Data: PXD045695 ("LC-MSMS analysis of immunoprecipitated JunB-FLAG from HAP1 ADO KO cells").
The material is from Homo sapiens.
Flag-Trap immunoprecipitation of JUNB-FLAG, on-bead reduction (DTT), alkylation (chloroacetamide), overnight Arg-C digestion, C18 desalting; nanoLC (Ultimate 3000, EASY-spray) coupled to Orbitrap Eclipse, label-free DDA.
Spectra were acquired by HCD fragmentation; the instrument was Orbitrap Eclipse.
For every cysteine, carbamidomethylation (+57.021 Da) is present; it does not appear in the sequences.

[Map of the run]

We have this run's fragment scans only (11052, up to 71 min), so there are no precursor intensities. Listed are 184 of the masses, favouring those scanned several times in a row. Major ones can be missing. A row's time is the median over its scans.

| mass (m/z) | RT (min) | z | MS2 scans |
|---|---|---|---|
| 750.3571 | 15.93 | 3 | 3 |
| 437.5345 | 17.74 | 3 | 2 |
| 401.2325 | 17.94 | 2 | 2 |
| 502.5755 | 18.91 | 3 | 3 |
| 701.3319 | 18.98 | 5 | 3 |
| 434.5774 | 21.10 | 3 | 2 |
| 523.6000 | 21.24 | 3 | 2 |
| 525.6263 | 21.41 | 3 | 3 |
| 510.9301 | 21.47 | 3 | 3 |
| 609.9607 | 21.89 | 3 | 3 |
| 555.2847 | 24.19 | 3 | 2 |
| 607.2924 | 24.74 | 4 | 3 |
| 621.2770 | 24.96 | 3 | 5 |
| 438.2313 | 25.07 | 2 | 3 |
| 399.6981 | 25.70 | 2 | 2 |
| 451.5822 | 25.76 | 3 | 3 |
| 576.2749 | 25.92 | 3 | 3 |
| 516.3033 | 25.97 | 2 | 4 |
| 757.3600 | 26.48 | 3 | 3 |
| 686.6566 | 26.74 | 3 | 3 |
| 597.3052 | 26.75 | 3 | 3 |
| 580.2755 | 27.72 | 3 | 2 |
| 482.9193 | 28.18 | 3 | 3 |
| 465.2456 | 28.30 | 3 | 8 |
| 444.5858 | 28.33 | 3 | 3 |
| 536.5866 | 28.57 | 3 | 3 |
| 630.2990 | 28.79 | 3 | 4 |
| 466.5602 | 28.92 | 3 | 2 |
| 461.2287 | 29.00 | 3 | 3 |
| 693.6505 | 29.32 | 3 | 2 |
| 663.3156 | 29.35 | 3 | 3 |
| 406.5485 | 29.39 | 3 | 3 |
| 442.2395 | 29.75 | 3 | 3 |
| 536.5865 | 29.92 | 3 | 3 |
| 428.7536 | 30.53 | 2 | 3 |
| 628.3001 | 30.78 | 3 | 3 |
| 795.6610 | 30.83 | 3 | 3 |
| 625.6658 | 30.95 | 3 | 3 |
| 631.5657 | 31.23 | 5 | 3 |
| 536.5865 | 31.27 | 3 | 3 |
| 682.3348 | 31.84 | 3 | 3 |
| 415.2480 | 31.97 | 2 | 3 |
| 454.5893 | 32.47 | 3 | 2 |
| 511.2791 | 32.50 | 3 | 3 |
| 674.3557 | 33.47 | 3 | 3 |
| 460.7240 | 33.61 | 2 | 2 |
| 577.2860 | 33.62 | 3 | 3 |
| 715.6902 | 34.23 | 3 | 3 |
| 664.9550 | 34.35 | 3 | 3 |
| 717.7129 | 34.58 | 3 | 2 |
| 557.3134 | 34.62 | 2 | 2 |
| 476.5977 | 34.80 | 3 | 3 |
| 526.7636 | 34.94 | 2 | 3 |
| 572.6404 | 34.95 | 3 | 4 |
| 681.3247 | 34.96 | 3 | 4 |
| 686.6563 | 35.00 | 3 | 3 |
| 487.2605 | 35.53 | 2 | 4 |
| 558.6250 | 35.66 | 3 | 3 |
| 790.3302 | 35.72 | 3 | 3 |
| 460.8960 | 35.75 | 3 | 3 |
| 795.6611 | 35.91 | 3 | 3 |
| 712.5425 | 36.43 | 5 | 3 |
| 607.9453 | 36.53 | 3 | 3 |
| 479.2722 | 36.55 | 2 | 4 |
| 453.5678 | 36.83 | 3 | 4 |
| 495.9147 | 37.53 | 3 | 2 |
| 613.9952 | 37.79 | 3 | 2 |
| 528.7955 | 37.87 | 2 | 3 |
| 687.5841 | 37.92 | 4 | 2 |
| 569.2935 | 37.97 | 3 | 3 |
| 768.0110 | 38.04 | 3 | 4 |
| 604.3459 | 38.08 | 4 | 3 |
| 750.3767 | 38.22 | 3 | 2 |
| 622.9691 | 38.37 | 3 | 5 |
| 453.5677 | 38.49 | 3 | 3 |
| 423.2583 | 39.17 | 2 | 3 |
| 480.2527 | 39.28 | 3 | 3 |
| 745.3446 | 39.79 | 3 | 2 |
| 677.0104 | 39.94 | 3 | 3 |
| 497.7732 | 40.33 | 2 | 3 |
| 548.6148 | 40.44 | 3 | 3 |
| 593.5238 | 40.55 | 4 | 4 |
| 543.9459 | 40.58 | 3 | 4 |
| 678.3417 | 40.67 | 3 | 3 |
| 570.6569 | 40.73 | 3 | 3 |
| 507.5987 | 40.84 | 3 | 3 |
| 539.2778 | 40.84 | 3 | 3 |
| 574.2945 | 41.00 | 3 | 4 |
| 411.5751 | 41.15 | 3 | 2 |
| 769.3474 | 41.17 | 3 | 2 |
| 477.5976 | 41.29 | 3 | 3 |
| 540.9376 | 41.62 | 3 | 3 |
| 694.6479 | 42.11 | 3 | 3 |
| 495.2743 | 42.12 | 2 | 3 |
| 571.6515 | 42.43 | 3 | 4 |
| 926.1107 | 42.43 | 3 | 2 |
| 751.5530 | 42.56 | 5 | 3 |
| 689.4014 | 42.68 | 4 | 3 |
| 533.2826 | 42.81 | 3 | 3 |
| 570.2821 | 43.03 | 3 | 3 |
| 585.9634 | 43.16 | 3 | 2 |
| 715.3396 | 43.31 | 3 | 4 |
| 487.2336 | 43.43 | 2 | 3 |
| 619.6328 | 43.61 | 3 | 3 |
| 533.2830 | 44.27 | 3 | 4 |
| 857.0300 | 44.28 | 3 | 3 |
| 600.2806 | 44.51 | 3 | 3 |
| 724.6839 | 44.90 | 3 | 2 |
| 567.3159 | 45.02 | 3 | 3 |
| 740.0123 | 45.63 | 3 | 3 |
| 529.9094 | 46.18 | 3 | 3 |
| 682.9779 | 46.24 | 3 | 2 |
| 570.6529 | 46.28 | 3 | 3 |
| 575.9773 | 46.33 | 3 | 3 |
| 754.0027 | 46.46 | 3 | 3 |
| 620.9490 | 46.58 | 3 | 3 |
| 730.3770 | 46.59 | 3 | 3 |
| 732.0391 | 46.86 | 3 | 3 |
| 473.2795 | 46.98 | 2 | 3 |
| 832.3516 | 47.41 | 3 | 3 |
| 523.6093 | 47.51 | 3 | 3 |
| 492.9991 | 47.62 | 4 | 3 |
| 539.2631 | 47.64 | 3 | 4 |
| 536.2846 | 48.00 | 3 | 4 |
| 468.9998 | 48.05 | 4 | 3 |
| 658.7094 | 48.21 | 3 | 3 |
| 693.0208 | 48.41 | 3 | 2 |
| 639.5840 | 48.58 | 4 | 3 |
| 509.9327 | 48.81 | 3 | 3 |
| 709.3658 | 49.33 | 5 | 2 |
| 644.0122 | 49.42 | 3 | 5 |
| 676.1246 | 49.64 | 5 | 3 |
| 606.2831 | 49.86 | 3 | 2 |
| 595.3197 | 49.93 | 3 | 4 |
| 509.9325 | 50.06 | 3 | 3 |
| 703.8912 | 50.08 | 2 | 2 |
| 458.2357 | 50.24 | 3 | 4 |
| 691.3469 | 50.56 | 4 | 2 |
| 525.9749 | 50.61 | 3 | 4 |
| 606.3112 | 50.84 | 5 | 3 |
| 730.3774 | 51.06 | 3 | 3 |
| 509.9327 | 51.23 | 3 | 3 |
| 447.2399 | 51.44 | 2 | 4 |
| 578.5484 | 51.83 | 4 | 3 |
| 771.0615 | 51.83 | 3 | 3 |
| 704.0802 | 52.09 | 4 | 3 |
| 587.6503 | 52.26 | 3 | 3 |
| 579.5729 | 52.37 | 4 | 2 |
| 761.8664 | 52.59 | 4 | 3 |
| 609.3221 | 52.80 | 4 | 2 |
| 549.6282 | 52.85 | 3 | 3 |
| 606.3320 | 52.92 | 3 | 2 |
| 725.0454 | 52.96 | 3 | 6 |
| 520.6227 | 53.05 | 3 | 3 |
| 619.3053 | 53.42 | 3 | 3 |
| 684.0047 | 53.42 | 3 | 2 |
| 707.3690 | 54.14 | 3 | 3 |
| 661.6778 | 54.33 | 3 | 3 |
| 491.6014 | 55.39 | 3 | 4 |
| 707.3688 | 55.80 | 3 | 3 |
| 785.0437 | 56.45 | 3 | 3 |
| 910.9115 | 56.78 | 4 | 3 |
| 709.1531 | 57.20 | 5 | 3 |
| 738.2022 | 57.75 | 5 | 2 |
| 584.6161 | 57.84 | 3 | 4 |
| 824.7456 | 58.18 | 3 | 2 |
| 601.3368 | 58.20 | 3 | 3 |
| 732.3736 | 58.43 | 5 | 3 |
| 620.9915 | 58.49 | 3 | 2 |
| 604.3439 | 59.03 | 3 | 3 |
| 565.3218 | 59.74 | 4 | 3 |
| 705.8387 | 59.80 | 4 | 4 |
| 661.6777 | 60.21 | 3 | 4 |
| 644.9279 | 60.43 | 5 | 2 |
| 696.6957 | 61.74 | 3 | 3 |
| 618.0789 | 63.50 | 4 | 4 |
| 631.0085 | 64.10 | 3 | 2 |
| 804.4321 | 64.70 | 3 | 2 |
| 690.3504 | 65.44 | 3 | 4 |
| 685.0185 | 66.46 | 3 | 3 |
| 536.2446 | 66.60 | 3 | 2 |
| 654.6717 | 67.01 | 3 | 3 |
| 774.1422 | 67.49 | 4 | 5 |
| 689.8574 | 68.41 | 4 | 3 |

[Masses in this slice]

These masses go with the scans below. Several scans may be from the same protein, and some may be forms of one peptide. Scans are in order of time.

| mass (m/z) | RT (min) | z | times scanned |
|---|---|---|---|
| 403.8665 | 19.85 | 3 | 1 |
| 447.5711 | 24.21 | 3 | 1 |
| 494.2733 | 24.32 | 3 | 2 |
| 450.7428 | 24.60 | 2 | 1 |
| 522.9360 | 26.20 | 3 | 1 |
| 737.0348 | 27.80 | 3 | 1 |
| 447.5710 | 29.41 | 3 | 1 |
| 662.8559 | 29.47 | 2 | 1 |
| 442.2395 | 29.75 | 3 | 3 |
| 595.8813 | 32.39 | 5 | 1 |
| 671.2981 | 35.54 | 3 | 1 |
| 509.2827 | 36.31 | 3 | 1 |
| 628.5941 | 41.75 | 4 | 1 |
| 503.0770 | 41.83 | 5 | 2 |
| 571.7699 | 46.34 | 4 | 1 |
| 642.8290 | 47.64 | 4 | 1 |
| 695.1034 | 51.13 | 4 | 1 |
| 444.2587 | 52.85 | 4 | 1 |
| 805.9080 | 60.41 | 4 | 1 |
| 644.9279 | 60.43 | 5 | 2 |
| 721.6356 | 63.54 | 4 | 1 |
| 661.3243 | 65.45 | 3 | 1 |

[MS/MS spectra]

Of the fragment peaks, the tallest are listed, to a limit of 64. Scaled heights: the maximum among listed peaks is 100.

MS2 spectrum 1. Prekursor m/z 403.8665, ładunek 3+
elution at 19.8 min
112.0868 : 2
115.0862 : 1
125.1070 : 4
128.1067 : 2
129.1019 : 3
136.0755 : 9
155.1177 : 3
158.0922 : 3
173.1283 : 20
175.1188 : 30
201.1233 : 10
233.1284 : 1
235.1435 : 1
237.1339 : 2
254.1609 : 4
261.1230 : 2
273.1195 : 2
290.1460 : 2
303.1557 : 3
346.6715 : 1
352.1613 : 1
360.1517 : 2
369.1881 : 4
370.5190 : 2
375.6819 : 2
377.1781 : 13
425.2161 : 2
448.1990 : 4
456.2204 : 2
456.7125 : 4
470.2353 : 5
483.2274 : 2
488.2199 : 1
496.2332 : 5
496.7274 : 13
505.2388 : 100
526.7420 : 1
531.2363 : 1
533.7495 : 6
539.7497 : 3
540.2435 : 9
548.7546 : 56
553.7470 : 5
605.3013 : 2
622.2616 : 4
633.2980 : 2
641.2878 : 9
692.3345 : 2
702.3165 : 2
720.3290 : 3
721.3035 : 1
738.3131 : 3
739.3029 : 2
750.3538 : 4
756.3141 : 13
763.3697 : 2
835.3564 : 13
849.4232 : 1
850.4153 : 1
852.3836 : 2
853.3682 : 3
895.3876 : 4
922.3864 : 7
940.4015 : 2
Sequence: LSPRDTYSDR
P(correct): 0.99
Source protein: CTP synthase 1 (CTPS1, P17812)
Peak labels: imm(R-17) = 112.0868, imm(Y) = 136.0755, y1-17 = 158.0922, a2 = 173.1283, y1 = 175.1188, b2 = 201.1233, int(PR) = 254.1609, y2-17 = 273.1195, y2 = 290.1460, y3-17 = 360.1517, int(PRD) = 369.1881, y3 = 377.1781, y7-17(2+) = 448.1990, int(SPRD) = 456.2204, y7(2+) = 456.7125, int(PRDT) = 470.2353, y8-18(2+) = 496.2332, y8-17(2+) = 496.7274, y8(2+) = 505.2388, y9-18(2+) = 539.7497, y4 = 540.2435, y9(2+) = 548.7546, parent(2+) = 605.3013, int(PRDTY) = 633.2980, y5 = 641.2878, int(PRDTYS) = 720.3290, y6 = 756.3141, y7-17 = 895.3876

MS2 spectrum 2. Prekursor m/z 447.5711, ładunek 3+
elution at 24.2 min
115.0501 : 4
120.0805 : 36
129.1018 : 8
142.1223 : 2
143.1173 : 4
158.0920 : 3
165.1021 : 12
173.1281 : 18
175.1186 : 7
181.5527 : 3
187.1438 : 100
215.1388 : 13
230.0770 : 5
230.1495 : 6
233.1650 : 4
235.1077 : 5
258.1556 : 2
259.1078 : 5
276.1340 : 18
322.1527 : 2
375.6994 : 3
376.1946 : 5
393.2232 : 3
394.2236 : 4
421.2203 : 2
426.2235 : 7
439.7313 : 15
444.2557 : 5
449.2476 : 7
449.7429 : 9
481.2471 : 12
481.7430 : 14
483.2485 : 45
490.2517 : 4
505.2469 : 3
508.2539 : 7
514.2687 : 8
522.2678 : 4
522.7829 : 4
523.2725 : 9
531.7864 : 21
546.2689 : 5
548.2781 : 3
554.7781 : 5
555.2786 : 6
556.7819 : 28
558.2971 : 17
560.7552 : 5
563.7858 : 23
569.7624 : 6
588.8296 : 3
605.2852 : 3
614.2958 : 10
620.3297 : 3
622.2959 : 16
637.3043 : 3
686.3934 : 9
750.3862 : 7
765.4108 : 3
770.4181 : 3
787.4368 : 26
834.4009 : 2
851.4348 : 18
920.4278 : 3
Sequence: TLFQTKNSVM[Oxidation]R
P(correct): 0.99
Source protein: CTP synthase 1 (CTPS1, P17812)
Peak labels: imm(F) = 120.0805, y1-17 = 158.0920, y1 = 175.1186, a2 = 187.1438, b2 = 215.1388, int(TK) = 230.1495, y2-64 = 258.1556, int(FQ) = 276.1340, y2 = 322.1527, y6(2+) = 375.6994, y9(3+) = 376.1946, y7-64(2+) = 394.2236, y3 = 421.2203, y7(2+) = 426.2235, y4-64 = 444.2557, y8-18(2+) = 481.2471, y8-17(2+) = 481.7430, y8(2+) = 490.2517, y4 = 508.2539, y9-64(2+) = 531.7864, y9-18(2+) = 554.7781, y9-17(2+) = 555.2786, y5-64 = 558.2971, y9(2+) = 563.7858, y10(2+) = 620.3297, y5 = 622.2959, y6-64 = 686.3934, y6 = 750.3862, y7-64 = 787.4368, y7 = 851.4348

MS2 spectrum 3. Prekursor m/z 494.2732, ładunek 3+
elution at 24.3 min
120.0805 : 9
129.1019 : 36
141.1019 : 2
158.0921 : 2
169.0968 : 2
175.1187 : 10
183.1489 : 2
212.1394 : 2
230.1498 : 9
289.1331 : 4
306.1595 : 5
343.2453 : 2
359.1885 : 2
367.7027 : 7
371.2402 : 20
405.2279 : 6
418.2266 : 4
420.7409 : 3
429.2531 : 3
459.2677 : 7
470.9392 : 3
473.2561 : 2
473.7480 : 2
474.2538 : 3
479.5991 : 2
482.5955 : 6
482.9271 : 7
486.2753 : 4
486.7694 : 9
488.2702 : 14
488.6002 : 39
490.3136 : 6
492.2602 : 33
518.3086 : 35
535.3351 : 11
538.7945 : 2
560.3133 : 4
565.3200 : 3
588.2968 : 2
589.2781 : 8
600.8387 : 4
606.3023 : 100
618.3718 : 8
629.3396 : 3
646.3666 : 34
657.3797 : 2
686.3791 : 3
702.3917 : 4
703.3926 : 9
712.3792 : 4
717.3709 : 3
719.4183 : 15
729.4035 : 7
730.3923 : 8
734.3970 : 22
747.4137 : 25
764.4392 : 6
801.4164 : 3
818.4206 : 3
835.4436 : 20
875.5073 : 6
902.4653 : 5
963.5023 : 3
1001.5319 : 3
Sequence: RTLFQTKNSVMR
P(correct): 0.99
Source protein: CTP synthase 1 (CTPS1, P17812)
Peak labels: imm(F) = 120.0805, y1-17 = 158.0921, y1 = 175.1187, int(TK-18) = 212.1394, int(TK) = 230.1498, y2-17 = 289.1331, y2 = 306.1595, a3 = 343.2453, y6-17(2+) = 359.1885, y6(2+) = 367.7027, b3 = 371.2402, y3 = 405.2279, y7(2+) = 418.2266, b7-18(2+) = 429.2531, y4-18 = 474.2538, b8-18(2+) = 486.2753, b8-17(2+) = 486.7694, parent-18(3+) = 488.2702, parent-17(3+) = 488.6002, a4 = 490.3136, y4 = 492.2602, b4 = 518.3086, b9(2+) = 538.7945, y5-18 = 588.2968, y5-17 = 589.2781, y5 = 606.3023, a5 = 618.3718, b5-17 = 629.3396, b5 = 646.3666, y6-17 = 717.3709, a6 = 719.4183, b6-18 = 729.4035, b6-17 = 730.3923, y6 = 734.3970, b6 = 747.4137, y7-17 = 818.4206, y7 = 835.4436, b7 = 875.5073, y8 = 963.5023

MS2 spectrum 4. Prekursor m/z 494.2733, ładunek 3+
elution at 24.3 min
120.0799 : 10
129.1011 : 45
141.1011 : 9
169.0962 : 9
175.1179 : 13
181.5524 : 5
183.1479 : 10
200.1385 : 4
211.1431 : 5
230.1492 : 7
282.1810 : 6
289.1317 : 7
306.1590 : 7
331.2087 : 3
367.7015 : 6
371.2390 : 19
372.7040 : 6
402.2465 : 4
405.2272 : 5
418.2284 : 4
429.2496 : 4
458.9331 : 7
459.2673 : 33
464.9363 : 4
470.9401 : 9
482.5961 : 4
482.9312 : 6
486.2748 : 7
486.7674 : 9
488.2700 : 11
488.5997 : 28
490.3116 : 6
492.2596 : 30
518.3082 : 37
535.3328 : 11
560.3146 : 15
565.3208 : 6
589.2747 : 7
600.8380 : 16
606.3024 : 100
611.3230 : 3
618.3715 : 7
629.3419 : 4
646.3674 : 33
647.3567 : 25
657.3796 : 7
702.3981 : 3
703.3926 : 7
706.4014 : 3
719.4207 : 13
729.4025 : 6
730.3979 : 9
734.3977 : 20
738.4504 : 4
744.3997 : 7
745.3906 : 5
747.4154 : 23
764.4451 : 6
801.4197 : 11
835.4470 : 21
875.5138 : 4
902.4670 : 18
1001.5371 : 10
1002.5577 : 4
The same precursor as scan 3 and at about the same time. Shared peaks include scan 3's y2, y3, y4, y5, y6, y6(2+), y7 and y7(2+).
Sequence: RTLFQTKNSVMR
P(correct): 0.99
Source protein: CTP synthase 1 (CTPS1, P17812)
Peak labels: imm(F) = 120.0799, y1 = 175.1179, int(TK) = 230.1492, y2-17 = 289.1317, y2 = 306.1590, y6(2+) = 367.7015, b3 = 371.2390, y3 = 405.2272, y7(2+) = 418.2284, b7-18(2+) = 429.2496, b8-18(2+) = 486.2748, b8-17(2+) = 486.7674, parent-18(3+) = 488.2700, parent-17(3+) = 488.5997, a4 = 490.3116, y4 = 492.2596, b4 = 518.3082, y5-17 = 589.2747, y5 = 606.3024, a5 = 618.3715, b5-17 = 629.3419, b5 = 646.3674, a6 = 719.4207, b6-18 = 729.4025, y6 = 734.3977, b6 = 747.4154, y7 = 835.4470, b7 = 875.5138

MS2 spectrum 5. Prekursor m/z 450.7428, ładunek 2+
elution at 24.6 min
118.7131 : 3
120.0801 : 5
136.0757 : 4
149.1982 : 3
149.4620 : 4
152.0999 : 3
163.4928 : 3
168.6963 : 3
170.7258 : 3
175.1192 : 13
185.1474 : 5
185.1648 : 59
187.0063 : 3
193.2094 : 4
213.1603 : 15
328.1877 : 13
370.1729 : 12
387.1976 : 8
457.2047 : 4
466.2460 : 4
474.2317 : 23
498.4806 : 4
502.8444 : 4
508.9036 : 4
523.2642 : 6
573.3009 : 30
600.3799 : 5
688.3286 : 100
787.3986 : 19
Sequence: LVDVSPDR
P(correct): 0.99
Source protein: G2 and S phase-expressed protein 1 (GTSE1, Q9NYZ3)
Peak labels: y1 = 175.1192, a2 = 185.1648, b2 = 213.1603, b3 = 328.1877, y3-17 = 370.1729, y3 = 387.1976, y4-17 = 457.2047, y4 = 474.2317, y5 = 573.3009, y6 = 688.3286, y7 = 787.3986

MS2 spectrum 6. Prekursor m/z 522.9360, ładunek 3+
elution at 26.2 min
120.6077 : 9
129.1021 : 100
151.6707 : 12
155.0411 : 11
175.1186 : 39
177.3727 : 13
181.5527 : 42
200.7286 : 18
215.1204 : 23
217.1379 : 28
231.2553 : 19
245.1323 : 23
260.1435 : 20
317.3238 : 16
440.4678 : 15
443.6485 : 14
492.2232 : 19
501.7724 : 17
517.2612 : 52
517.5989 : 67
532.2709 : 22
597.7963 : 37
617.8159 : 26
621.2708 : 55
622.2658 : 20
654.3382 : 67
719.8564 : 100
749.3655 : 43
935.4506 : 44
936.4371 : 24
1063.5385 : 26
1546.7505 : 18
Sequence: KMLMKWKEMADR
P(correct): 0.99
Source protein: CTP synthase 1 (CTPS1, P17812)
Peak labels: y1 = 175.1186, int(ML-28) = 217.1379, int(ML) = 245.1323, b2 = 260.1435, y4 = 492.2232, parent-17(3+) = 517.2612, parent-17(3+)+i = 517.5989, y8(2+) = 532.2709, y9(2+) = 597.7963, y5 = 621.2708, y10(2+) = 654.3382, y11(2+) = 719.8564, y6 = 749.3655, y7 = 935.4506, y8 = 1063.5385

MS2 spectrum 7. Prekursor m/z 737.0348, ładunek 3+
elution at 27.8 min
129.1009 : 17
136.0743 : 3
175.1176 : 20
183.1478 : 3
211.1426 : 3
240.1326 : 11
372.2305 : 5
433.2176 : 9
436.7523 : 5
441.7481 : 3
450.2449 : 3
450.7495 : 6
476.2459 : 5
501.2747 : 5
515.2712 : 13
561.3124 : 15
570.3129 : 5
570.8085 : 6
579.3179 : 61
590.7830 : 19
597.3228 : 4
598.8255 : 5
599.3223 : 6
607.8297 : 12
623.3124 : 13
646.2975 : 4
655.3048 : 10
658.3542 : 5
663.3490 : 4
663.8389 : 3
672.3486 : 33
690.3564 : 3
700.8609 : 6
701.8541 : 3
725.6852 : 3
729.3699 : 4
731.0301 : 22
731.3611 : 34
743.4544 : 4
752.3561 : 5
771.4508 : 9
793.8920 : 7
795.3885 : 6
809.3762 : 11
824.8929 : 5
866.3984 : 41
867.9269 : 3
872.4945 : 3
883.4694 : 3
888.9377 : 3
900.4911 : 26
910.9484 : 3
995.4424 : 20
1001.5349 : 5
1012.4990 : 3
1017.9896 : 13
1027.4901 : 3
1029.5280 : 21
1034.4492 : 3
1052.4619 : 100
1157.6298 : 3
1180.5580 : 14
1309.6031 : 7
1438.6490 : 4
Sequence: RFEKPLEEKGEGGEFSVDR
P(correct): 0.90
Peak labels: y1 = 175.1176, int(PL-28) = 183.1478, int(PL) = 211.1426, b3 = 433.2176, b7-18(2+) = 441.7481, b7(2+) = 450.7495, y4 = 476.2459, b8(2+) = 515.2712, b4 = 561.3124, b9-18(2+) = 570.3129, b9-17(2+) = 570.8085, b9(2+) = 579.3179, y11(2+) = 590.7830, int(PLEEK) = 597.3228, b10-18(2+) = 598.8255, b10-18(2+)+i = 599.3223, b10(2+) = 607.8297, y5 = 623.3124, y12-18(2+) = 646.2975, y12(2+) = 655.3048, b11-18(2+) = 663.3490, b11-17(2+) = 663.8389, b11(2+) = 672.3486, b12(2+) = 700.8609, b13(2+) = 729.3699, parent-18(3+) = 731.0301, parent-17(3+) = 731.3611, a6 = 743.4544, y6 = 752.3561, b6 = 771.4508, b14(2+) = 793.8920, y7 = 809.3762, y15(2+) = 824.8929, y8 = 866.3984, a7 = 872.4945, b7-17 = 883.4694, y16(2+) = 888.9377, b7 = 900.4911, b16(2+) = 910.9484, y9 = 995.4424, a8 = 1001.5349, b8-17 = 1012.4990, b18(2+) = 1017.9896, b8 = 1029.5280, y10-18 = 1034.4492, y10 = 1052.4619, b9 = 1157.6298, y11 = 1180.5580, y12 = 1309.6031, y13 = 1438.6490

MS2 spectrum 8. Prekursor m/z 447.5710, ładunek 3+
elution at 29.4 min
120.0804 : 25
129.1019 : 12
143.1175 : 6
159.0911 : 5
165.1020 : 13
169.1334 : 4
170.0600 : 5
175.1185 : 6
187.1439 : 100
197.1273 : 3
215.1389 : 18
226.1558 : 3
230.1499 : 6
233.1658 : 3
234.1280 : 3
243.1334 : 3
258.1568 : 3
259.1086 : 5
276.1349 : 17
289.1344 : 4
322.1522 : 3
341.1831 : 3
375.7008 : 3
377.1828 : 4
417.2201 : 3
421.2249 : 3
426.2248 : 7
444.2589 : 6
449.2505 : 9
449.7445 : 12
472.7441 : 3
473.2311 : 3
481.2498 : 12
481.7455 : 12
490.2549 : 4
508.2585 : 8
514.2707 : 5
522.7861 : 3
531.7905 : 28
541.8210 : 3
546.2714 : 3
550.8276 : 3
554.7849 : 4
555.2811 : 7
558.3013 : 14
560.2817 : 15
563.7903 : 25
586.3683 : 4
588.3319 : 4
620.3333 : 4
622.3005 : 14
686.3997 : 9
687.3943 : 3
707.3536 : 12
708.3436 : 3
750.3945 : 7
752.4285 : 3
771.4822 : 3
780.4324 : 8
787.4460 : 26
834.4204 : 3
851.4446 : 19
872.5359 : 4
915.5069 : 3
Same precursor as scan 2, but 5 min later. Shared peaks include scan 2's y5, y6, y6(2+), y7, y7(2+), y8(2+), y9(2+) and y10(2+).
Sequence: TLFQTKNSVM[Oxidation]R
P(correct): 0.99
Source protein: CTP synthase 1 (CTPS1, P17812)
Peak labels: imm(F) = 120.0804, y1 = 175.1185, a2 = 187.1439, b2-18 = 197.1273, b2 = 215.1389, int(TK) = 230.1499, y2-64 = 258.1568, int(FQ) = 276.1349, y2 = 322.1522, y6(2+) = 375.7008, int(FQT) = 377.1828, y7-18(2+) = 417.2201, y3 = 421.2249, y7(2+) = 426.2248, y4-64 = 444.2589, y8-18(2+) = 481.2498, y8-17(2+) = 481.7455, y8(2+) = 490.2549, y4 = 508.2585, y9-64(2+) = 531.7905, y9-18(2+) = 554.7849, y9-17(2+) = 555.2811, y5-64 = 558.3013, y9(2+) = 563.7903, y10-64(2+) = 588.3319, y10(2+) = 620.3333, y5 = 622.3005, y6-64 = 686.3997, y6 = 750.3945, y7-64 = 787.4460, y7-17 = 834.4204, y7 = 851.4446, y8-64 = 915.5069

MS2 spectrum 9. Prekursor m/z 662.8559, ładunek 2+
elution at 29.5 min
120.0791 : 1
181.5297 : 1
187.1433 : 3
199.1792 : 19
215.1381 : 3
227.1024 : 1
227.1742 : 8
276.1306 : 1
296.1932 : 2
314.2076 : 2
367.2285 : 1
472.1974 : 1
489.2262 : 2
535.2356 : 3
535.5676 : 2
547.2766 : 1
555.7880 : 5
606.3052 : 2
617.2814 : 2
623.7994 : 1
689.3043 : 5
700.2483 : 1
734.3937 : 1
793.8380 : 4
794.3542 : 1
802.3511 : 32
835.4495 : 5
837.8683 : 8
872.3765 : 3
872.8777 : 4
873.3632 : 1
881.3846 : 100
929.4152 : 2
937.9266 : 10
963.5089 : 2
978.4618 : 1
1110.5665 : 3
Against scan 8, the neutral mass is about 15.99 Da lighter. Recurring here: scan 8's b2. Shifted by that mass, divided by the ion's charge: scan 8's y5 to 606.3052, y6 to 734.3937, y7 to 835.4495, y9(2+) to 555.7880.
Sequence: TLFQTKNSVMR
P(correct): 0.90
Source protein: CTP synthase 1 (CTPS1, P17812)
Peak labels: imm(F) = 120.0791, a2 = 187.1433, b2 = 215.1381, y9-17(2+) = 547.2766, y9(2+) = 555.7880, y5 = 606.3052, y6 = 734.3937, y7 = 835.4495, y8 = 963.5089, y9 = 1110.5665

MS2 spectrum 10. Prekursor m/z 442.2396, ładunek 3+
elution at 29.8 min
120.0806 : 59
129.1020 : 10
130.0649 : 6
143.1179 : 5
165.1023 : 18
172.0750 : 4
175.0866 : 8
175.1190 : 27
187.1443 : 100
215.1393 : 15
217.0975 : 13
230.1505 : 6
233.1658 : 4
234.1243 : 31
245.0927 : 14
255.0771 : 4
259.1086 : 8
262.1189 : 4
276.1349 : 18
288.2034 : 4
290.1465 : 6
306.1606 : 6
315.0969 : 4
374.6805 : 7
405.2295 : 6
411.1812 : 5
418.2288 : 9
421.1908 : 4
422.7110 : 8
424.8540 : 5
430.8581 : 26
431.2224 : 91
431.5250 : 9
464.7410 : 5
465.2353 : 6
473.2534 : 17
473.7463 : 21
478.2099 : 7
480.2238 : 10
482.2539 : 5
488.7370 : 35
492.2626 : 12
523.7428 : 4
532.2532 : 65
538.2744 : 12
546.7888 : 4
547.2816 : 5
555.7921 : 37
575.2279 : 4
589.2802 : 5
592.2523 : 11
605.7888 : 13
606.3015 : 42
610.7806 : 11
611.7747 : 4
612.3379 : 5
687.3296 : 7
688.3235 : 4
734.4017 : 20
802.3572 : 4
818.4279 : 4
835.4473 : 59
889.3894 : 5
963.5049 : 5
The same neutral mass as scan 9, in a different charge state and at about the same time. Recurring here: that scan's b2, y5, y6, y7, y8 and y9(2+).
Sequence: TLFQTKNSVMR
P(correct): 0.99
Source protein: CTP synthase 1 (CTPS1, P17812)
Peak labels: imm(F) = 120.0806, y1 = 175.1190, a2 = 187.1443, b2 = 215.1393, int(TK) = 230.1505, int(FQ) = 276.1349, y2 = 306.1606, y3 = 405.2295, y7(2+) = 418.2288, y8-18(2+) = 473.2534, y8-17(2+) = 473.7463, y8(2+) = 482.2539, y4 = 492.2626, y9-18(2+) = 546.7888, y9-17(2+) = 547.2816, y9(2+) = 555.7921, y5-17 = 589.2802, y5 = 606.3015, y10(2+) = 612.3379, y6 = 734.4017, y7-17 = 818.4279, y7 = 835.4473, y8 = 963.5049

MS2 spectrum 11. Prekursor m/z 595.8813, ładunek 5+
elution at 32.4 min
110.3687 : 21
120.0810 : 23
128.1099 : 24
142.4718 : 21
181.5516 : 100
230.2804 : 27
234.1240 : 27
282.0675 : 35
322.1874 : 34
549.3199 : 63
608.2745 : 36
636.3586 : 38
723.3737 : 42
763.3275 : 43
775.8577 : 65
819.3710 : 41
Sequence: IHTGEKPYECVQCGKSYSQSSNLFR
P(correct): 0.60
Source protein: Zinc finger protein 24 (ZNF24, P17028), if the peptide is right
Peak labels: imm(F) = 120.0810, y2 = 322.1874, y4 = 549.3199, b10(2+) = 608.2745, y5 = 636.3586, y6 = 723.3737

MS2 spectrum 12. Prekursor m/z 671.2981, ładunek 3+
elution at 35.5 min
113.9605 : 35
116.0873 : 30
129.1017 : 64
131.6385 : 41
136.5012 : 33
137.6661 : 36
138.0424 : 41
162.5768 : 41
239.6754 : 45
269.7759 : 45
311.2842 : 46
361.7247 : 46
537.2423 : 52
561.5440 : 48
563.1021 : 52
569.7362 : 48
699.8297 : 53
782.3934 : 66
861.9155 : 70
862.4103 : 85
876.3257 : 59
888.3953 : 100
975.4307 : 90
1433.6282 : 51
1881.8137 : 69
Sequence: CECAAGFKLSPNGACVDR
P(correct): 0.60
Source protein: Fibrillin-2 (FBN2, P35556), if the peptide is right
Peak labels: y16(2+) = 861.9155, y16(2+)+i = 862.4103, y8 = 888.3953, y9 = 975.4307

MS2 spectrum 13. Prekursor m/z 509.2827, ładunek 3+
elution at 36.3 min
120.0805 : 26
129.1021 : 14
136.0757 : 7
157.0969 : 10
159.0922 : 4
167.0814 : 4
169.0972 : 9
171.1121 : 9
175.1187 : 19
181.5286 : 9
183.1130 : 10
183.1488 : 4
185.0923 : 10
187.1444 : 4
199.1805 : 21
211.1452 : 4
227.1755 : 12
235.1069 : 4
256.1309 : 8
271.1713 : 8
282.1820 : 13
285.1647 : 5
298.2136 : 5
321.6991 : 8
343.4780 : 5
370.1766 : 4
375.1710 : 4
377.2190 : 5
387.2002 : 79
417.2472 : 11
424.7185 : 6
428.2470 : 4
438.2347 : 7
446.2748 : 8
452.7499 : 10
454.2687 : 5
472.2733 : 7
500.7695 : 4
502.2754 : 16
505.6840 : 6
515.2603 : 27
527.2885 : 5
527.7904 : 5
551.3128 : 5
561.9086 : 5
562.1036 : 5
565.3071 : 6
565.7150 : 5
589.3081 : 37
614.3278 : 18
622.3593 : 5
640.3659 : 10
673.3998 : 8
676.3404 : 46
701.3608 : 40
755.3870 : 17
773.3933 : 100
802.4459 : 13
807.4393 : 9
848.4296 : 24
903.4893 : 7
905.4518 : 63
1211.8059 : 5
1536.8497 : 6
Sequence: LLASSPALPSSGAQAR
P(correct): 0.99
Source protein: G2 and S phase-expressed protein 1 (GTSE1, Q9NYZ3)
Peak labels: int(SP-28) = 157.0969, int(SP-18) = 167.0814, int(PA) = 169.0972, y1 = 175.1187, int(LP-28) = 183.1488, int(SP) = 185.0923, a2 = 199.1805, int(LP) = 211.1452, b2 = 227.1755, int(SPA) = 256.1309, int(PAL) = 282.1820, b3 = 298.2136, y8(2+) = 387.2002, b5-18 = 454.2687, b5 = 472.2733, y5 = 502.2754, y11(2+) = 527.7904, y6 = 589.3081, b7-18 = 622.3593, b7 = 640.3659, y7 = 676.3404, y8-18 = 755.3870, y8 = 773.3933

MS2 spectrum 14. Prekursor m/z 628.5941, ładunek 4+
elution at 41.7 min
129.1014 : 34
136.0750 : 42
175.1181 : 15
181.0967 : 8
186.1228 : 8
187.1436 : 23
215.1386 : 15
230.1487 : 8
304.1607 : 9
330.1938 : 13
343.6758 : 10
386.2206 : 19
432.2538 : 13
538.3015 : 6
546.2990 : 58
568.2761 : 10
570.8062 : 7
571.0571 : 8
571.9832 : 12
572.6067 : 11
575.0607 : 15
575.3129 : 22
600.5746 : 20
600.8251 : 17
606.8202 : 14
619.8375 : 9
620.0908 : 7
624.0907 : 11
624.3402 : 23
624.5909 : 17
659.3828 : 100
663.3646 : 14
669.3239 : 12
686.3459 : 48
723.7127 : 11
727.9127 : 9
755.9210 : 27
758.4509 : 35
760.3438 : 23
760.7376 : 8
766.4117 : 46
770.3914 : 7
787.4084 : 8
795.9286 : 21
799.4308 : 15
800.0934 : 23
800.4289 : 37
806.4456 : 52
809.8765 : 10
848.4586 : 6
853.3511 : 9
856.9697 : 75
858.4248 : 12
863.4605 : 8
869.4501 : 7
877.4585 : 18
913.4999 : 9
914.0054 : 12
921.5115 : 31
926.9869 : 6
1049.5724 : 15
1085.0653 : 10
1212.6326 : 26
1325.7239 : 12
Sequence: LTKDNNLTTGKIYQYVINKER
P(correct): 0.99
Source protein: CTP synthase 1 (CTPS1, P17812)
Peak labels: imm(Y) = 136.0750, y1 = 175.1181, int(GK) = 186.1228, a2 = 187.1436, b2 = 215.1386, int(TK) = 230.1487, y2 = 304.1607, y5(2+) = 330.1938, b6(2+) = 343.6758, y3 = 432.2538, y4 = 546.2990, int(IYQY) = 568.2761, y19(4+) = 575.0607, y19(4+)+i = 575.3129, y9(2+) = 606.8202, parent-18(4+) = 624.0907, parent-17(4+) = 624.3402, parent-17(4+)+i = 624.5909, y5 = 659.3828, y10(2+) = 663.3646, b6-17 = 669.3239, b6 = 686.3459, y18(3+) = 723.7127, y12(2+) = 755.9210, y6 = 758.4509, y19(3+) = 766.4117, b14-17(2+) = 787.4084, b14(2+) = 795.9286, b7 = 799.4308, y20(3+) = 800.0934, y20(3+)+i = 800.4289, y13(2+) = 806.4456, y14-17(2+) = 848.4586, y14(2+) = 856.9697, b15(2+) = 877.4585, y7 = 921.5115, b16(2+) = 926.9869, y8 = 1049.5724, y18(2+) = 1085.0653, y9 = 1212.6326, y10 = 1325.7239

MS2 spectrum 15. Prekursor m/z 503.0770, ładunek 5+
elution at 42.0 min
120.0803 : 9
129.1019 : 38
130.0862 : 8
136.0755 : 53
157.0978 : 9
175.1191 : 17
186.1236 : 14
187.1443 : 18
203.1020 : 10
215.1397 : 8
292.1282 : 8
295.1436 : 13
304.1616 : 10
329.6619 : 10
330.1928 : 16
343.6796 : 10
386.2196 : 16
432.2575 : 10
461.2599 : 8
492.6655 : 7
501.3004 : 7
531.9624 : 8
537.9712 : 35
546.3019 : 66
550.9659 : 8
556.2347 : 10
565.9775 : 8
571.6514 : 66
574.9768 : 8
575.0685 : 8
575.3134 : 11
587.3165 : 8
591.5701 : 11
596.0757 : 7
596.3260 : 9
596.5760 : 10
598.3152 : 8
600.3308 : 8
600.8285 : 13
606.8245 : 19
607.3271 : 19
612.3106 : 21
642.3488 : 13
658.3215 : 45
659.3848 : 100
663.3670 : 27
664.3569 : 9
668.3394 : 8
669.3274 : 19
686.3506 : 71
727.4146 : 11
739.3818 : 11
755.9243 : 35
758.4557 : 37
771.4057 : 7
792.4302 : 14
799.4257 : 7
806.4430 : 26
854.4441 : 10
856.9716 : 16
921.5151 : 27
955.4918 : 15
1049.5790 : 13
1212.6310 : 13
Same neutral mass as scan 14, at another charge and at about the same time. Shared peaks include scan 14's y7, y8, y9, y9(2+), y10(2+), y12(2+), y13(2+) and y14(2+).
Sequence: LTKDNNLTTGKIYQYVINKER
P(correct): 0.99
Source protein: CTP synthase 1 (CTPS1, P17812)
Peak labels: imm(Y) = 136.0755, y1 = 175.1191, int(GK) = 186.1236, a2 = 187.1443, int(TT) = 203.1020, b2 = 215.1397, int(YQ) = 292.1282, y2 = 304.1616, y5(2+) = 330.1928, b6(2+) = 343.6796, y3 = 432.2575, y7(2+) = 461.2599, y13(3+) = 537.9712, y4 = 546.3019, y14(3+) = 571.6514, y9-17(2+) = 598.3152, y9(2+) = 606.8245, y9(2+)+i = 607.3271, y5-17 = 642.3488, y5 = 659.3848, y10(2+) = 663.3670, b6-18 = 668.3394, b6-17 = 669.3274, b6 = 686.3506, y11(2+) = 727.4146, y12(2+) = 755.9243, y6 = 758.4557, b7 = 799.4257, y13(2+) = 806.4430, y14(2+) = 856.9716, y7 = 921.5151, y8 = 1049.5790, y9 = 1212.6310

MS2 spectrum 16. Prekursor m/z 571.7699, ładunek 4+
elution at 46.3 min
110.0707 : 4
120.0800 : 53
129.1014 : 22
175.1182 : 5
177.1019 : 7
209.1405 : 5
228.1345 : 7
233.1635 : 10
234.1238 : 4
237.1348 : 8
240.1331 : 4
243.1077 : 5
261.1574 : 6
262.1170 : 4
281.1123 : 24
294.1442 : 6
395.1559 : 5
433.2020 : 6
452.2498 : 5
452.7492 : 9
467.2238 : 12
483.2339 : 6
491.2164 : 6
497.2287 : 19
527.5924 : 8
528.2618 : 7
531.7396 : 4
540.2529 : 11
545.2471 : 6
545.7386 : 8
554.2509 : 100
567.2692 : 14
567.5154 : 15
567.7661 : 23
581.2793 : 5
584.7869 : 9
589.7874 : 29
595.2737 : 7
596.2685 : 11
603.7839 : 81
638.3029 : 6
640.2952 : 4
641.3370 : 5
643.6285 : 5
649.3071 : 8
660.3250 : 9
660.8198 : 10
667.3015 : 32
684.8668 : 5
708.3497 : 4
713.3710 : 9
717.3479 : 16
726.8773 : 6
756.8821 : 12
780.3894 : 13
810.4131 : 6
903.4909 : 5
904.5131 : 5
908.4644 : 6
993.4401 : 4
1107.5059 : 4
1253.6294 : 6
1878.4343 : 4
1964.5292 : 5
Sequence: QNIEKMNEEMEKIAEYER
P(correct): 0.99
Source protein: Coiled-coil domain-containing protein 9 (CCDC9, Q9Y3X0)
Peak labels: y1 = 175.1182, b2 = 243.1077, y10(3+) = 433.2020, y3 = 467.2238, parent-18(4+) = 567.2692, parent-17(4+) = 567.5154, parent-17(4+)+i = 567.7661, y9(2+) = 584.7869, y4 = 596.2685, y10-18(2+) = 640.2952, y15(3+) = 643.6285, y10(2+) = 649.3071, y5 = 667.3015, y6 = 780.3894

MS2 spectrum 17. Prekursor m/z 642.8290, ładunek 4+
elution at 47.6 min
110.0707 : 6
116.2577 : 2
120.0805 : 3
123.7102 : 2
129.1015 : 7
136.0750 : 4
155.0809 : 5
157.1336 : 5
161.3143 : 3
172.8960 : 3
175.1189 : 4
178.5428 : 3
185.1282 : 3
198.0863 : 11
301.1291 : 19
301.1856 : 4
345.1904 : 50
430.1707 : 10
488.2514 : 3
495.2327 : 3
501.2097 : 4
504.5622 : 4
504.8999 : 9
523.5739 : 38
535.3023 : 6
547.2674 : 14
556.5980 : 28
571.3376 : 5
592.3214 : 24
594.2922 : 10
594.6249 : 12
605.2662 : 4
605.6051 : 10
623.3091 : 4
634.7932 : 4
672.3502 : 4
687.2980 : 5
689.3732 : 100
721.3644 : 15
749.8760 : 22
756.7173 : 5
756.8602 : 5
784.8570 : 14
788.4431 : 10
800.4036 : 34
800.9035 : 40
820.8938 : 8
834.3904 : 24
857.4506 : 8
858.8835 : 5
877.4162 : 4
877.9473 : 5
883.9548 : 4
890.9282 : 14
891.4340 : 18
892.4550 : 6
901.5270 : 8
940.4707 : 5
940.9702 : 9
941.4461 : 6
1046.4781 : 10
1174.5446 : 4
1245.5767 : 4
Sequence: YHEAWQKLCSAHGVLVPGGFGVR
P(correct): 0.99
Source protein: CTP synthase 1 (CTPS1, P17812)
Peak labels: imm(H) = 110.0707, imm(F) = 120.0805, imm(Y) = 136.0750, int(PG) = 155.0809, y1 = 175.1189, b2 = 301.1291, y7(2+) = 345.1904, b3 = 430.1707, b4 = 501.2097, b12(3+) = 504.5622, b13(3+) = 523.5739, y5 = 535.3023, b14(3+) = 556.5980, y6 = 592.3214, b15(3+) = 594.2922, b15(3+)+i = 594.6249, y7-17 = 672.3502, y7 = 689.3732, b13(2+) = 784.8570, y8 = 788.4431, b14(2+) = 834.3904, b15(2+) = 890.9282, b15(2+)+i = 891.4340, y9 = 901.5270, b16(2+) = 940.4707, b16(2+)+i = 940.9702

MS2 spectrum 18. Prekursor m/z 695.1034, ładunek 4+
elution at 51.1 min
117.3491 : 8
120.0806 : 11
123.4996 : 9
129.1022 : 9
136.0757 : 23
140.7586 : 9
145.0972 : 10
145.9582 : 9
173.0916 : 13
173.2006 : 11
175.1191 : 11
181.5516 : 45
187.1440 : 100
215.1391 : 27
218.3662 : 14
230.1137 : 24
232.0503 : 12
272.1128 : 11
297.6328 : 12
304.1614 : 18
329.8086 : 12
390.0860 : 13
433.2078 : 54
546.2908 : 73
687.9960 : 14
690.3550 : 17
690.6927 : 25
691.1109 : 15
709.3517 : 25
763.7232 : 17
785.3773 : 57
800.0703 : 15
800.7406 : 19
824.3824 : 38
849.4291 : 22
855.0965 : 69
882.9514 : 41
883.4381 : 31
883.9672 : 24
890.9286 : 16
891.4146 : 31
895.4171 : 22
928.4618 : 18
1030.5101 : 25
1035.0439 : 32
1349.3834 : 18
Against scan 2, the neutral mass is about 1436.69 Da heavier. The peaks in common include scan 2's b2 and y1. Shifted by that mass, divided by the ion's charge: scan 2's y9(3+) to 855.0965 (y21(3+) here).
Sequence: TLFQTKNSVMRKLYGDADYLEER
P(correct): 0.90
Source protein: CTP synthase 1 (CTPS1, P17812)
Peak labels: imm(F) = 120.0806, imm(Y) = 136.0757, y1 = 175.1191, a2 = 187.1440, b2 = 215.1391, int(QT) = 230.1137, y2 = 304.1614, y3 = 433.2078, y4 = 546.2908, b18(3+) = 690.3550, b18(3+)+i = 690.6927, y5 = 709.3517, y6 = 824.3824, y21(3+) = 855.0965, y7 = 895.4171, b18(2+) = 1035.0439

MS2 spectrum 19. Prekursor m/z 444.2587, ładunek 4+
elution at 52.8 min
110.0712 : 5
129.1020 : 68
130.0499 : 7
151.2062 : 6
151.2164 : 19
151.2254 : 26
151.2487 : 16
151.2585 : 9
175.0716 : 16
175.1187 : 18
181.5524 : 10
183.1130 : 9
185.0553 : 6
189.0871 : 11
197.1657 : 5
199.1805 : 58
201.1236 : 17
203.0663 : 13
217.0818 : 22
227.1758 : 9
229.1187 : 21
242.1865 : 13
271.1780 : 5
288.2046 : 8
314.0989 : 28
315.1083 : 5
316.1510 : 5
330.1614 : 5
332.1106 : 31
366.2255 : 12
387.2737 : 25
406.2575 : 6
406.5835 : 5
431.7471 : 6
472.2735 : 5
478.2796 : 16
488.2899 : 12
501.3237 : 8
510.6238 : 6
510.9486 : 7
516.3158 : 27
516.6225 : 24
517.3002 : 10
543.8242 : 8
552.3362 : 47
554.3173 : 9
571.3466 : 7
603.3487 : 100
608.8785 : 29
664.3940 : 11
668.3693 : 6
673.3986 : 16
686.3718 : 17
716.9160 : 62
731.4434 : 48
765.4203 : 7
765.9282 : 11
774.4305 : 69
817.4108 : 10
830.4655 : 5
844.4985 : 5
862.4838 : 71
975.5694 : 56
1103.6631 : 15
Sequence: LLDSEIKIMKSEVLR
P(correct): 0.99
Source protein: 26S proteasome regulatory subunit 6A (PSMC3, P17980)
Peak labels: int(DS-28) = 175.0716, y1 = 175.1187, int(DS-18) = 185.0553, int(SE-28) = 189.0871, a2 = 199.1805, int(LD-28) = 201.1236, int(DS) = 203.0663, int(SE) = 217.0818, b2 = 227.1758, int(LD) = 229.1187, int(IK) = 242.1865, y2-17 = 271.1780, y2 = 288.2046, int(DSE-18) = 314.0989, int(LDS) = 316.1510, int(DSE) = 332.1106, y6(2+) = 366.2255, y3 = 387.2737, y10(3+) = 406.2575, y7(2+) = 431.7471, y12(3+) = 478.2796, y8(2+) = 488.2899, int(KIMK) = 501.3237, y4 = 516.3158, y13(3+) = 516.6225, y9-17(2+) = 543.8242, y9(2+) = 552.3362, y14(3+) = 554.3173, y5 = 603.3487, y10(2+) = 608.8785, y11-18(2+) = 664.3940, y11(2+) = 673.3986, y12(2+) = 716.9160, y6 = 731.4434, y13-18(2+) = 765.4203, y13-18(2+)+i = 765.9282, y13(2+) = 774.4305, y7 = 862.4838, y8 = 975.5694, y9 = 1103.6631

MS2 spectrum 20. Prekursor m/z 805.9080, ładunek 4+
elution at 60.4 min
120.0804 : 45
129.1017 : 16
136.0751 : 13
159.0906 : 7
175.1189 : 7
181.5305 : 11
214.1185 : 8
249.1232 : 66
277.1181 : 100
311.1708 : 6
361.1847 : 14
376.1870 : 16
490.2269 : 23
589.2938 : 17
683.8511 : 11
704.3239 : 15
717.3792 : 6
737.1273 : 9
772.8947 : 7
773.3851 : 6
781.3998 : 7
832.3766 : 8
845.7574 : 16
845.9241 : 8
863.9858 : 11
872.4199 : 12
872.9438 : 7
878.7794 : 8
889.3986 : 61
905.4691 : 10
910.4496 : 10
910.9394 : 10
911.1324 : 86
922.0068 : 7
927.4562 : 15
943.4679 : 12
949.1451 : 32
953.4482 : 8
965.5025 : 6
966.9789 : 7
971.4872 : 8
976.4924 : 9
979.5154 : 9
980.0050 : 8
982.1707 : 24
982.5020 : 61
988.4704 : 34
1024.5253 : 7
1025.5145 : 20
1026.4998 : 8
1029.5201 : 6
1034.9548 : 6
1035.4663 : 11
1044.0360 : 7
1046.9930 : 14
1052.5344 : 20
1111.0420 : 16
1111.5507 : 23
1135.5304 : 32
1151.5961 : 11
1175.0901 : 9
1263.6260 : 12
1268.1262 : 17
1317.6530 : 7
Sequence: FEVNPVWKKCLEEQGLKFVGQDVEGER
P(correct): 0.99
Source protein: CTP synthase 1 (CTPS1, P17812)
Peak labels: imm(F) = 120.0804, imm(W) = 159.0906, y1 = 175.1189, int(VN) = 214.1185, a2 = 249.1232, b2 = 277.1181, int(VNP) = 311.1708, y3 = 361.1847, b3 = 376.1870, b4 = 490.2269, y5 = 589.2938, y6 = 704.3239, y13(2+) = 717.3792, y14-17(2+) = 772.8947, y14(2+) = 781.3998, y7 = 832.3766, y21(3+) = 845.7574, y15(2+) = 845.9241, b7 = 872.4199, y22(3+) = 878.7794, y8 = 889.3986, y16(2+) = 910.4496, b23(3+) = 911.1324, y24(3+) = 949.1451, y17(2+) = 966.9789, y25(3+) = 982.1707, b8-18 = 982.5020, y9 = 988.4704, y18(2+) = 1046.9930, y19(2+) = 1111.0420, y19(2+)+i = 1111.5507, y10 = 1135.5304, y20(2+) = 1175.0901, y11 = 1263.6260, y21(2+) = 1268.1262, y22(2+) = 1317.6530

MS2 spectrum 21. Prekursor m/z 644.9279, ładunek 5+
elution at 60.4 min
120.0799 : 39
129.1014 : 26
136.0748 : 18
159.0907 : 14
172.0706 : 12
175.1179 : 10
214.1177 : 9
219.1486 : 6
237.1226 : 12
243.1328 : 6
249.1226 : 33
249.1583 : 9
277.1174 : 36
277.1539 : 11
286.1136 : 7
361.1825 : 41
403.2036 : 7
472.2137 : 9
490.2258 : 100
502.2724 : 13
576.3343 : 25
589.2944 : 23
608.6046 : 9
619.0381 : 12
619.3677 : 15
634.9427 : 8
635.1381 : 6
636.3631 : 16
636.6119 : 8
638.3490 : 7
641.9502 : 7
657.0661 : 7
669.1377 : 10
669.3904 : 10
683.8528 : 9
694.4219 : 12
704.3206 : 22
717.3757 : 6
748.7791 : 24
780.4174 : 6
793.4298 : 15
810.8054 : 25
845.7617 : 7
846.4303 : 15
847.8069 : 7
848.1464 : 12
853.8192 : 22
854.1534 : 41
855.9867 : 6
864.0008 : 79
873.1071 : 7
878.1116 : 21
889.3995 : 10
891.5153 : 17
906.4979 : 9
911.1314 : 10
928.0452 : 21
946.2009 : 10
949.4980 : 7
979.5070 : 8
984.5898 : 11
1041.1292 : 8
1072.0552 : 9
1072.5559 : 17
The same neutral mass as scan 20, in a different charge state and at about the same time. Recurring here: scan 20's b23(3+), y1, y3, y5, y6, y8, y13(2+) and y21(3+).
Sequence: FEVNPVWKKCLEEQGLKFVGQDVEGER
P(correct): 0.90
Source protein: CTP synthase 1 (CTPS1, P17812)
Peak labels: imm(F) = 120.0799, imm(W) = 159.0907, y1 = 175.1179, a2 = 249.1226, b2 = 277.1174, y3 = 361.1825, b4-18 = 472.2137, b4 = 490.2258, y5 = 589.2944, y6 = 704.3206, y13(2+) = 717.3757, y21(3+) = 845.7617, b22(3+) = 878.1116, y8 = 889.3995, b23(3+) = 911.1314, b16(2+) = 979.5070

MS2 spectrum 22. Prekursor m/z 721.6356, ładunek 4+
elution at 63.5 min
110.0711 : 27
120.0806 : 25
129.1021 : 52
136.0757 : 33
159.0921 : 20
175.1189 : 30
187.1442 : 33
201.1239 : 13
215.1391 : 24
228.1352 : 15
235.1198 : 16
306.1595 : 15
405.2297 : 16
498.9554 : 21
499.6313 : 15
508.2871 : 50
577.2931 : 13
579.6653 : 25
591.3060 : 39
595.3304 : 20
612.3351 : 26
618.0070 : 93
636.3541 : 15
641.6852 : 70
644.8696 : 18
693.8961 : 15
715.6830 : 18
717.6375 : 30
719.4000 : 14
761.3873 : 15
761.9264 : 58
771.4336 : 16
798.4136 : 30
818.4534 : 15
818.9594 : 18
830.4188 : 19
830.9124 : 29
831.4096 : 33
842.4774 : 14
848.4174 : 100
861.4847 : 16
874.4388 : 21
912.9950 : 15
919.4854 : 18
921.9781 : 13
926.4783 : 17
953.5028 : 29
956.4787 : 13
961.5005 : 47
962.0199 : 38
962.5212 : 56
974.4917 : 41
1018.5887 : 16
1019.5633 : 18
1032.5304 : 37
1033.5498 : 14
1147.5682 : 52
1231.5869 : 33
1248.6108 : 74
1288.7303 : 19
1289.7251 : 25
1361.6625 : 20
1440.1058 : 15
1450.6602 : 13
Sequence: KGDYLGKTVQVVPHITDAIQEWVMR
P(correct): 0.99
Source protein: CTP synthase 1 (CTPS1, P17812)
Peak labels: imm(H) = 110.0711, imm(Y) = 136.0757, imm(W) = 159.0921, y1 = 175.1189, int(IT-28) = 187.1442, int(TV) = 201.1239, int(IT) = 215.1391, int(VQ) = 228.1352, int(PH) = 235.1198, y2 = 306.1595, y3 = 405.2297, b14(3+) = 508.2871, b5 = 577.2931, b16(3+) = 579.6653, y4 = 591.3060, b11(2+) = 595.3304, b17(3+) = 618.0070, b12-17(2+) = 636.3541, b18(3+) = 641.6852, b12(2+) = 644.8696, b14(2+) = 761.9264, y13(2+) = 798.4136, b15(2+) = 818.4534, b15(2+)+i = 818.9594, y6 = 848.4174, b18-17(2+) = 953.5028, y7 = 961.5005, b18(2+) = 962.0199, b9 = 962.5212, y8 = 1032.5304, y9 = 1147.5682, y10-17 = 1231.5869, y10 = 1248.6108, b12 = 1288.7303, b12+i = 1289.7251, y11 = 1361.6625

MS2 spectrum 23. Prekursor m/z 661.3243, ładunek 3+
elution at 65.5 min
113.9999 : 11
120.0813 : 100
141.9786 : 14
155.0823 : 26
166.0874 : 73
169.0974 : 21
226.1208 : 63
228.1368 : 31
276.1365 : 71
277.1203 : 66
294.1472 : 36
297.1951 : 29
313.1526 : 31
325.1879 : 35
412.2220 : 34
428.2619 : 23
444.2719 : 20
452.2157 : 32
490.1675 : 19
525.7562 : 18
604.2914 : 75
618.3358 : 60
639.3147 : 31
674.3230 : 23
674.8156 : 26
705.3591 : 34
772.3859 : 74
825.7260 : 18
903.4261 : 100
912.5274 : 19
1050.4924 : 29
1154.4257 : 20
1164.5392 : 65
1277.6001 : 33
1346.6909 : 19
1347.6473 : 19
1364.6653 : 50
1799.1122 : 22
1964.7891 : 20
Sequence: GQRFDPAMFNISPGAVQF
P(correct): 0.99
Source protein: NudC domain-containing protein 3 (NUDCD3, Q8IVD9)
Peak labels: imm(F) = 120.0813, int(PG) = 155.0823, y1 = 166.0874, int(PA) = 169.0974, int(PGA) = 226.1208, int(NI) = 228.1368, y2-18 = 276.1365, y2-17 = 277.1203, y2 = 294.1472, int(SPGA) = 313.1526, int(PGAV) = 325.1879, int(NISP) = 412.2220, b8(2+) = 452.2157, b9(2+) = 525.7562, b5 = 604.2914, y6 = 618.3358, b11(2+) = 639.3147, b12-17(2+) = 674.3230, y7 = 705.3591, b7 = 772.3859, b8 = 903.4261, b9 = 1050.4924, b10 = 1164.5392, b11 = 1277.6001, b12-17 = 1347.6473, b12 = 1364.6653

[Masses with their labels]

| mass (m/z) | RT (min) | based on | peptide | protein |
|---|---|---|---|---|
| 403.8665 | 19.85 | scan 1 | LSPRDTYSDR | CTPS1 |
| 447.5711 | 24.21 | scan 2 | TLFQTKNSVM[Oxidation]R | CTPS1 |
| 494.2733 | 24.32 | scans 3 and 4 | RTLFQTKNSVMR | CTPS1 |
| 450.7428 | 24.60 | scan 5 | LVDVSPDR | GTSE1 |
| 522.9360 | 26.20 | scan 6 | KMLMKWKEMADR | CTPS1 |
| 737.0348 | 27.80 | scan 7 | RFEKPLEEKGEGGEFSVDR | - |
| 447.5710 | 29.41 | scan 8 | TLFQTKNSVM[Oxidation]R | CTPS1 |
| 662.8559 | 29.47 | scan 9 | TLFQTKNSVMR | CTPS1 |
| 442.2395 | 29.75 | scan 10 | TLFQTKNSVMR | CTPS1 |
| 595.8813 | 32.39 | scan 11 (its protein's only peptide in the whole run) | IHTGEKPYECVQCGKSYSQSSNLFR (uncertain) | ZNF24, if the peptide is right (rests on one peptide) |
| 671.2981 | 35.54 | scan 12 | CECAAGFKLSPNGACVDR (uncertain) | FBN2, if the peptide is right |
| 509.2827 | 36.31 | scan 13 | LLASSPALPSSGAQAR | GTSE1 |
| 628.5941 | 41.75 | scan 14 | LTKDNNLTTGKIYQYVINKER | CTPS1 |
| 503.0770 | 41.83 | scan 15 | LTKDNNLTTGKIYQYVINKER | CTPS1 |
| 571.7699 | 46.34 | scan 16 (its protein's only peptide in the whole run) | QNIEKMNEEMEKIAEYER | CCDC9 (rests on one peptide) |
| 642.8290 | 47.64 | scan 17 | YHEAWQKLCSAHGVLVPGGFGVR | CTPS1 |
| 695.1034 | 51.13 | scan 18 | TLFQTKNSVMRKLYGDADYLEER | CTPS1 |
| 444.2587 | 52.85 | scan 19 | LLDSEIKIMKSEVLR | PSMC3 |
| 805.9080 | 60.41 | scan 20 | FEVNPVWKKCLEEQGLKFVGQDVEGER | CTPS1 |
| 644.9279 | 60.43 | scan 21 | FEVNPVWKKCLEEQGLKFVGQDVEGER | CTPS1 |
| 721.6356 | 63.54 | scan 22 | KGDYLGKTVQVVPHITDAIQEWVMR | CTPS1 |
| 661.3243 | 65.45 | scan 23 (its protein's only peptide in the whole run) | GQRFDPAMFNISPGAVQF | NUDCD3 (rests on one peptide) |

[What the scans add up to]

- Scans 1, 2, 3, 4, 6, 8, 9, 10, 14, 15, 17, 18, 20, 21 and 22: 9 peptides of CTP synthase 1 (CTPS1, P17812). These scans cover residues 82-127, 280-291, 354-376, 454-477, 482-508 and 561-570 of its 591 residues.
- Scans 5 and 13: 2 peptides of G2 and S phase-expressed protein 1 (GTSE1, Q9NYZ3). These scans cover residues 183-198 and 590-597 of its 739 residues.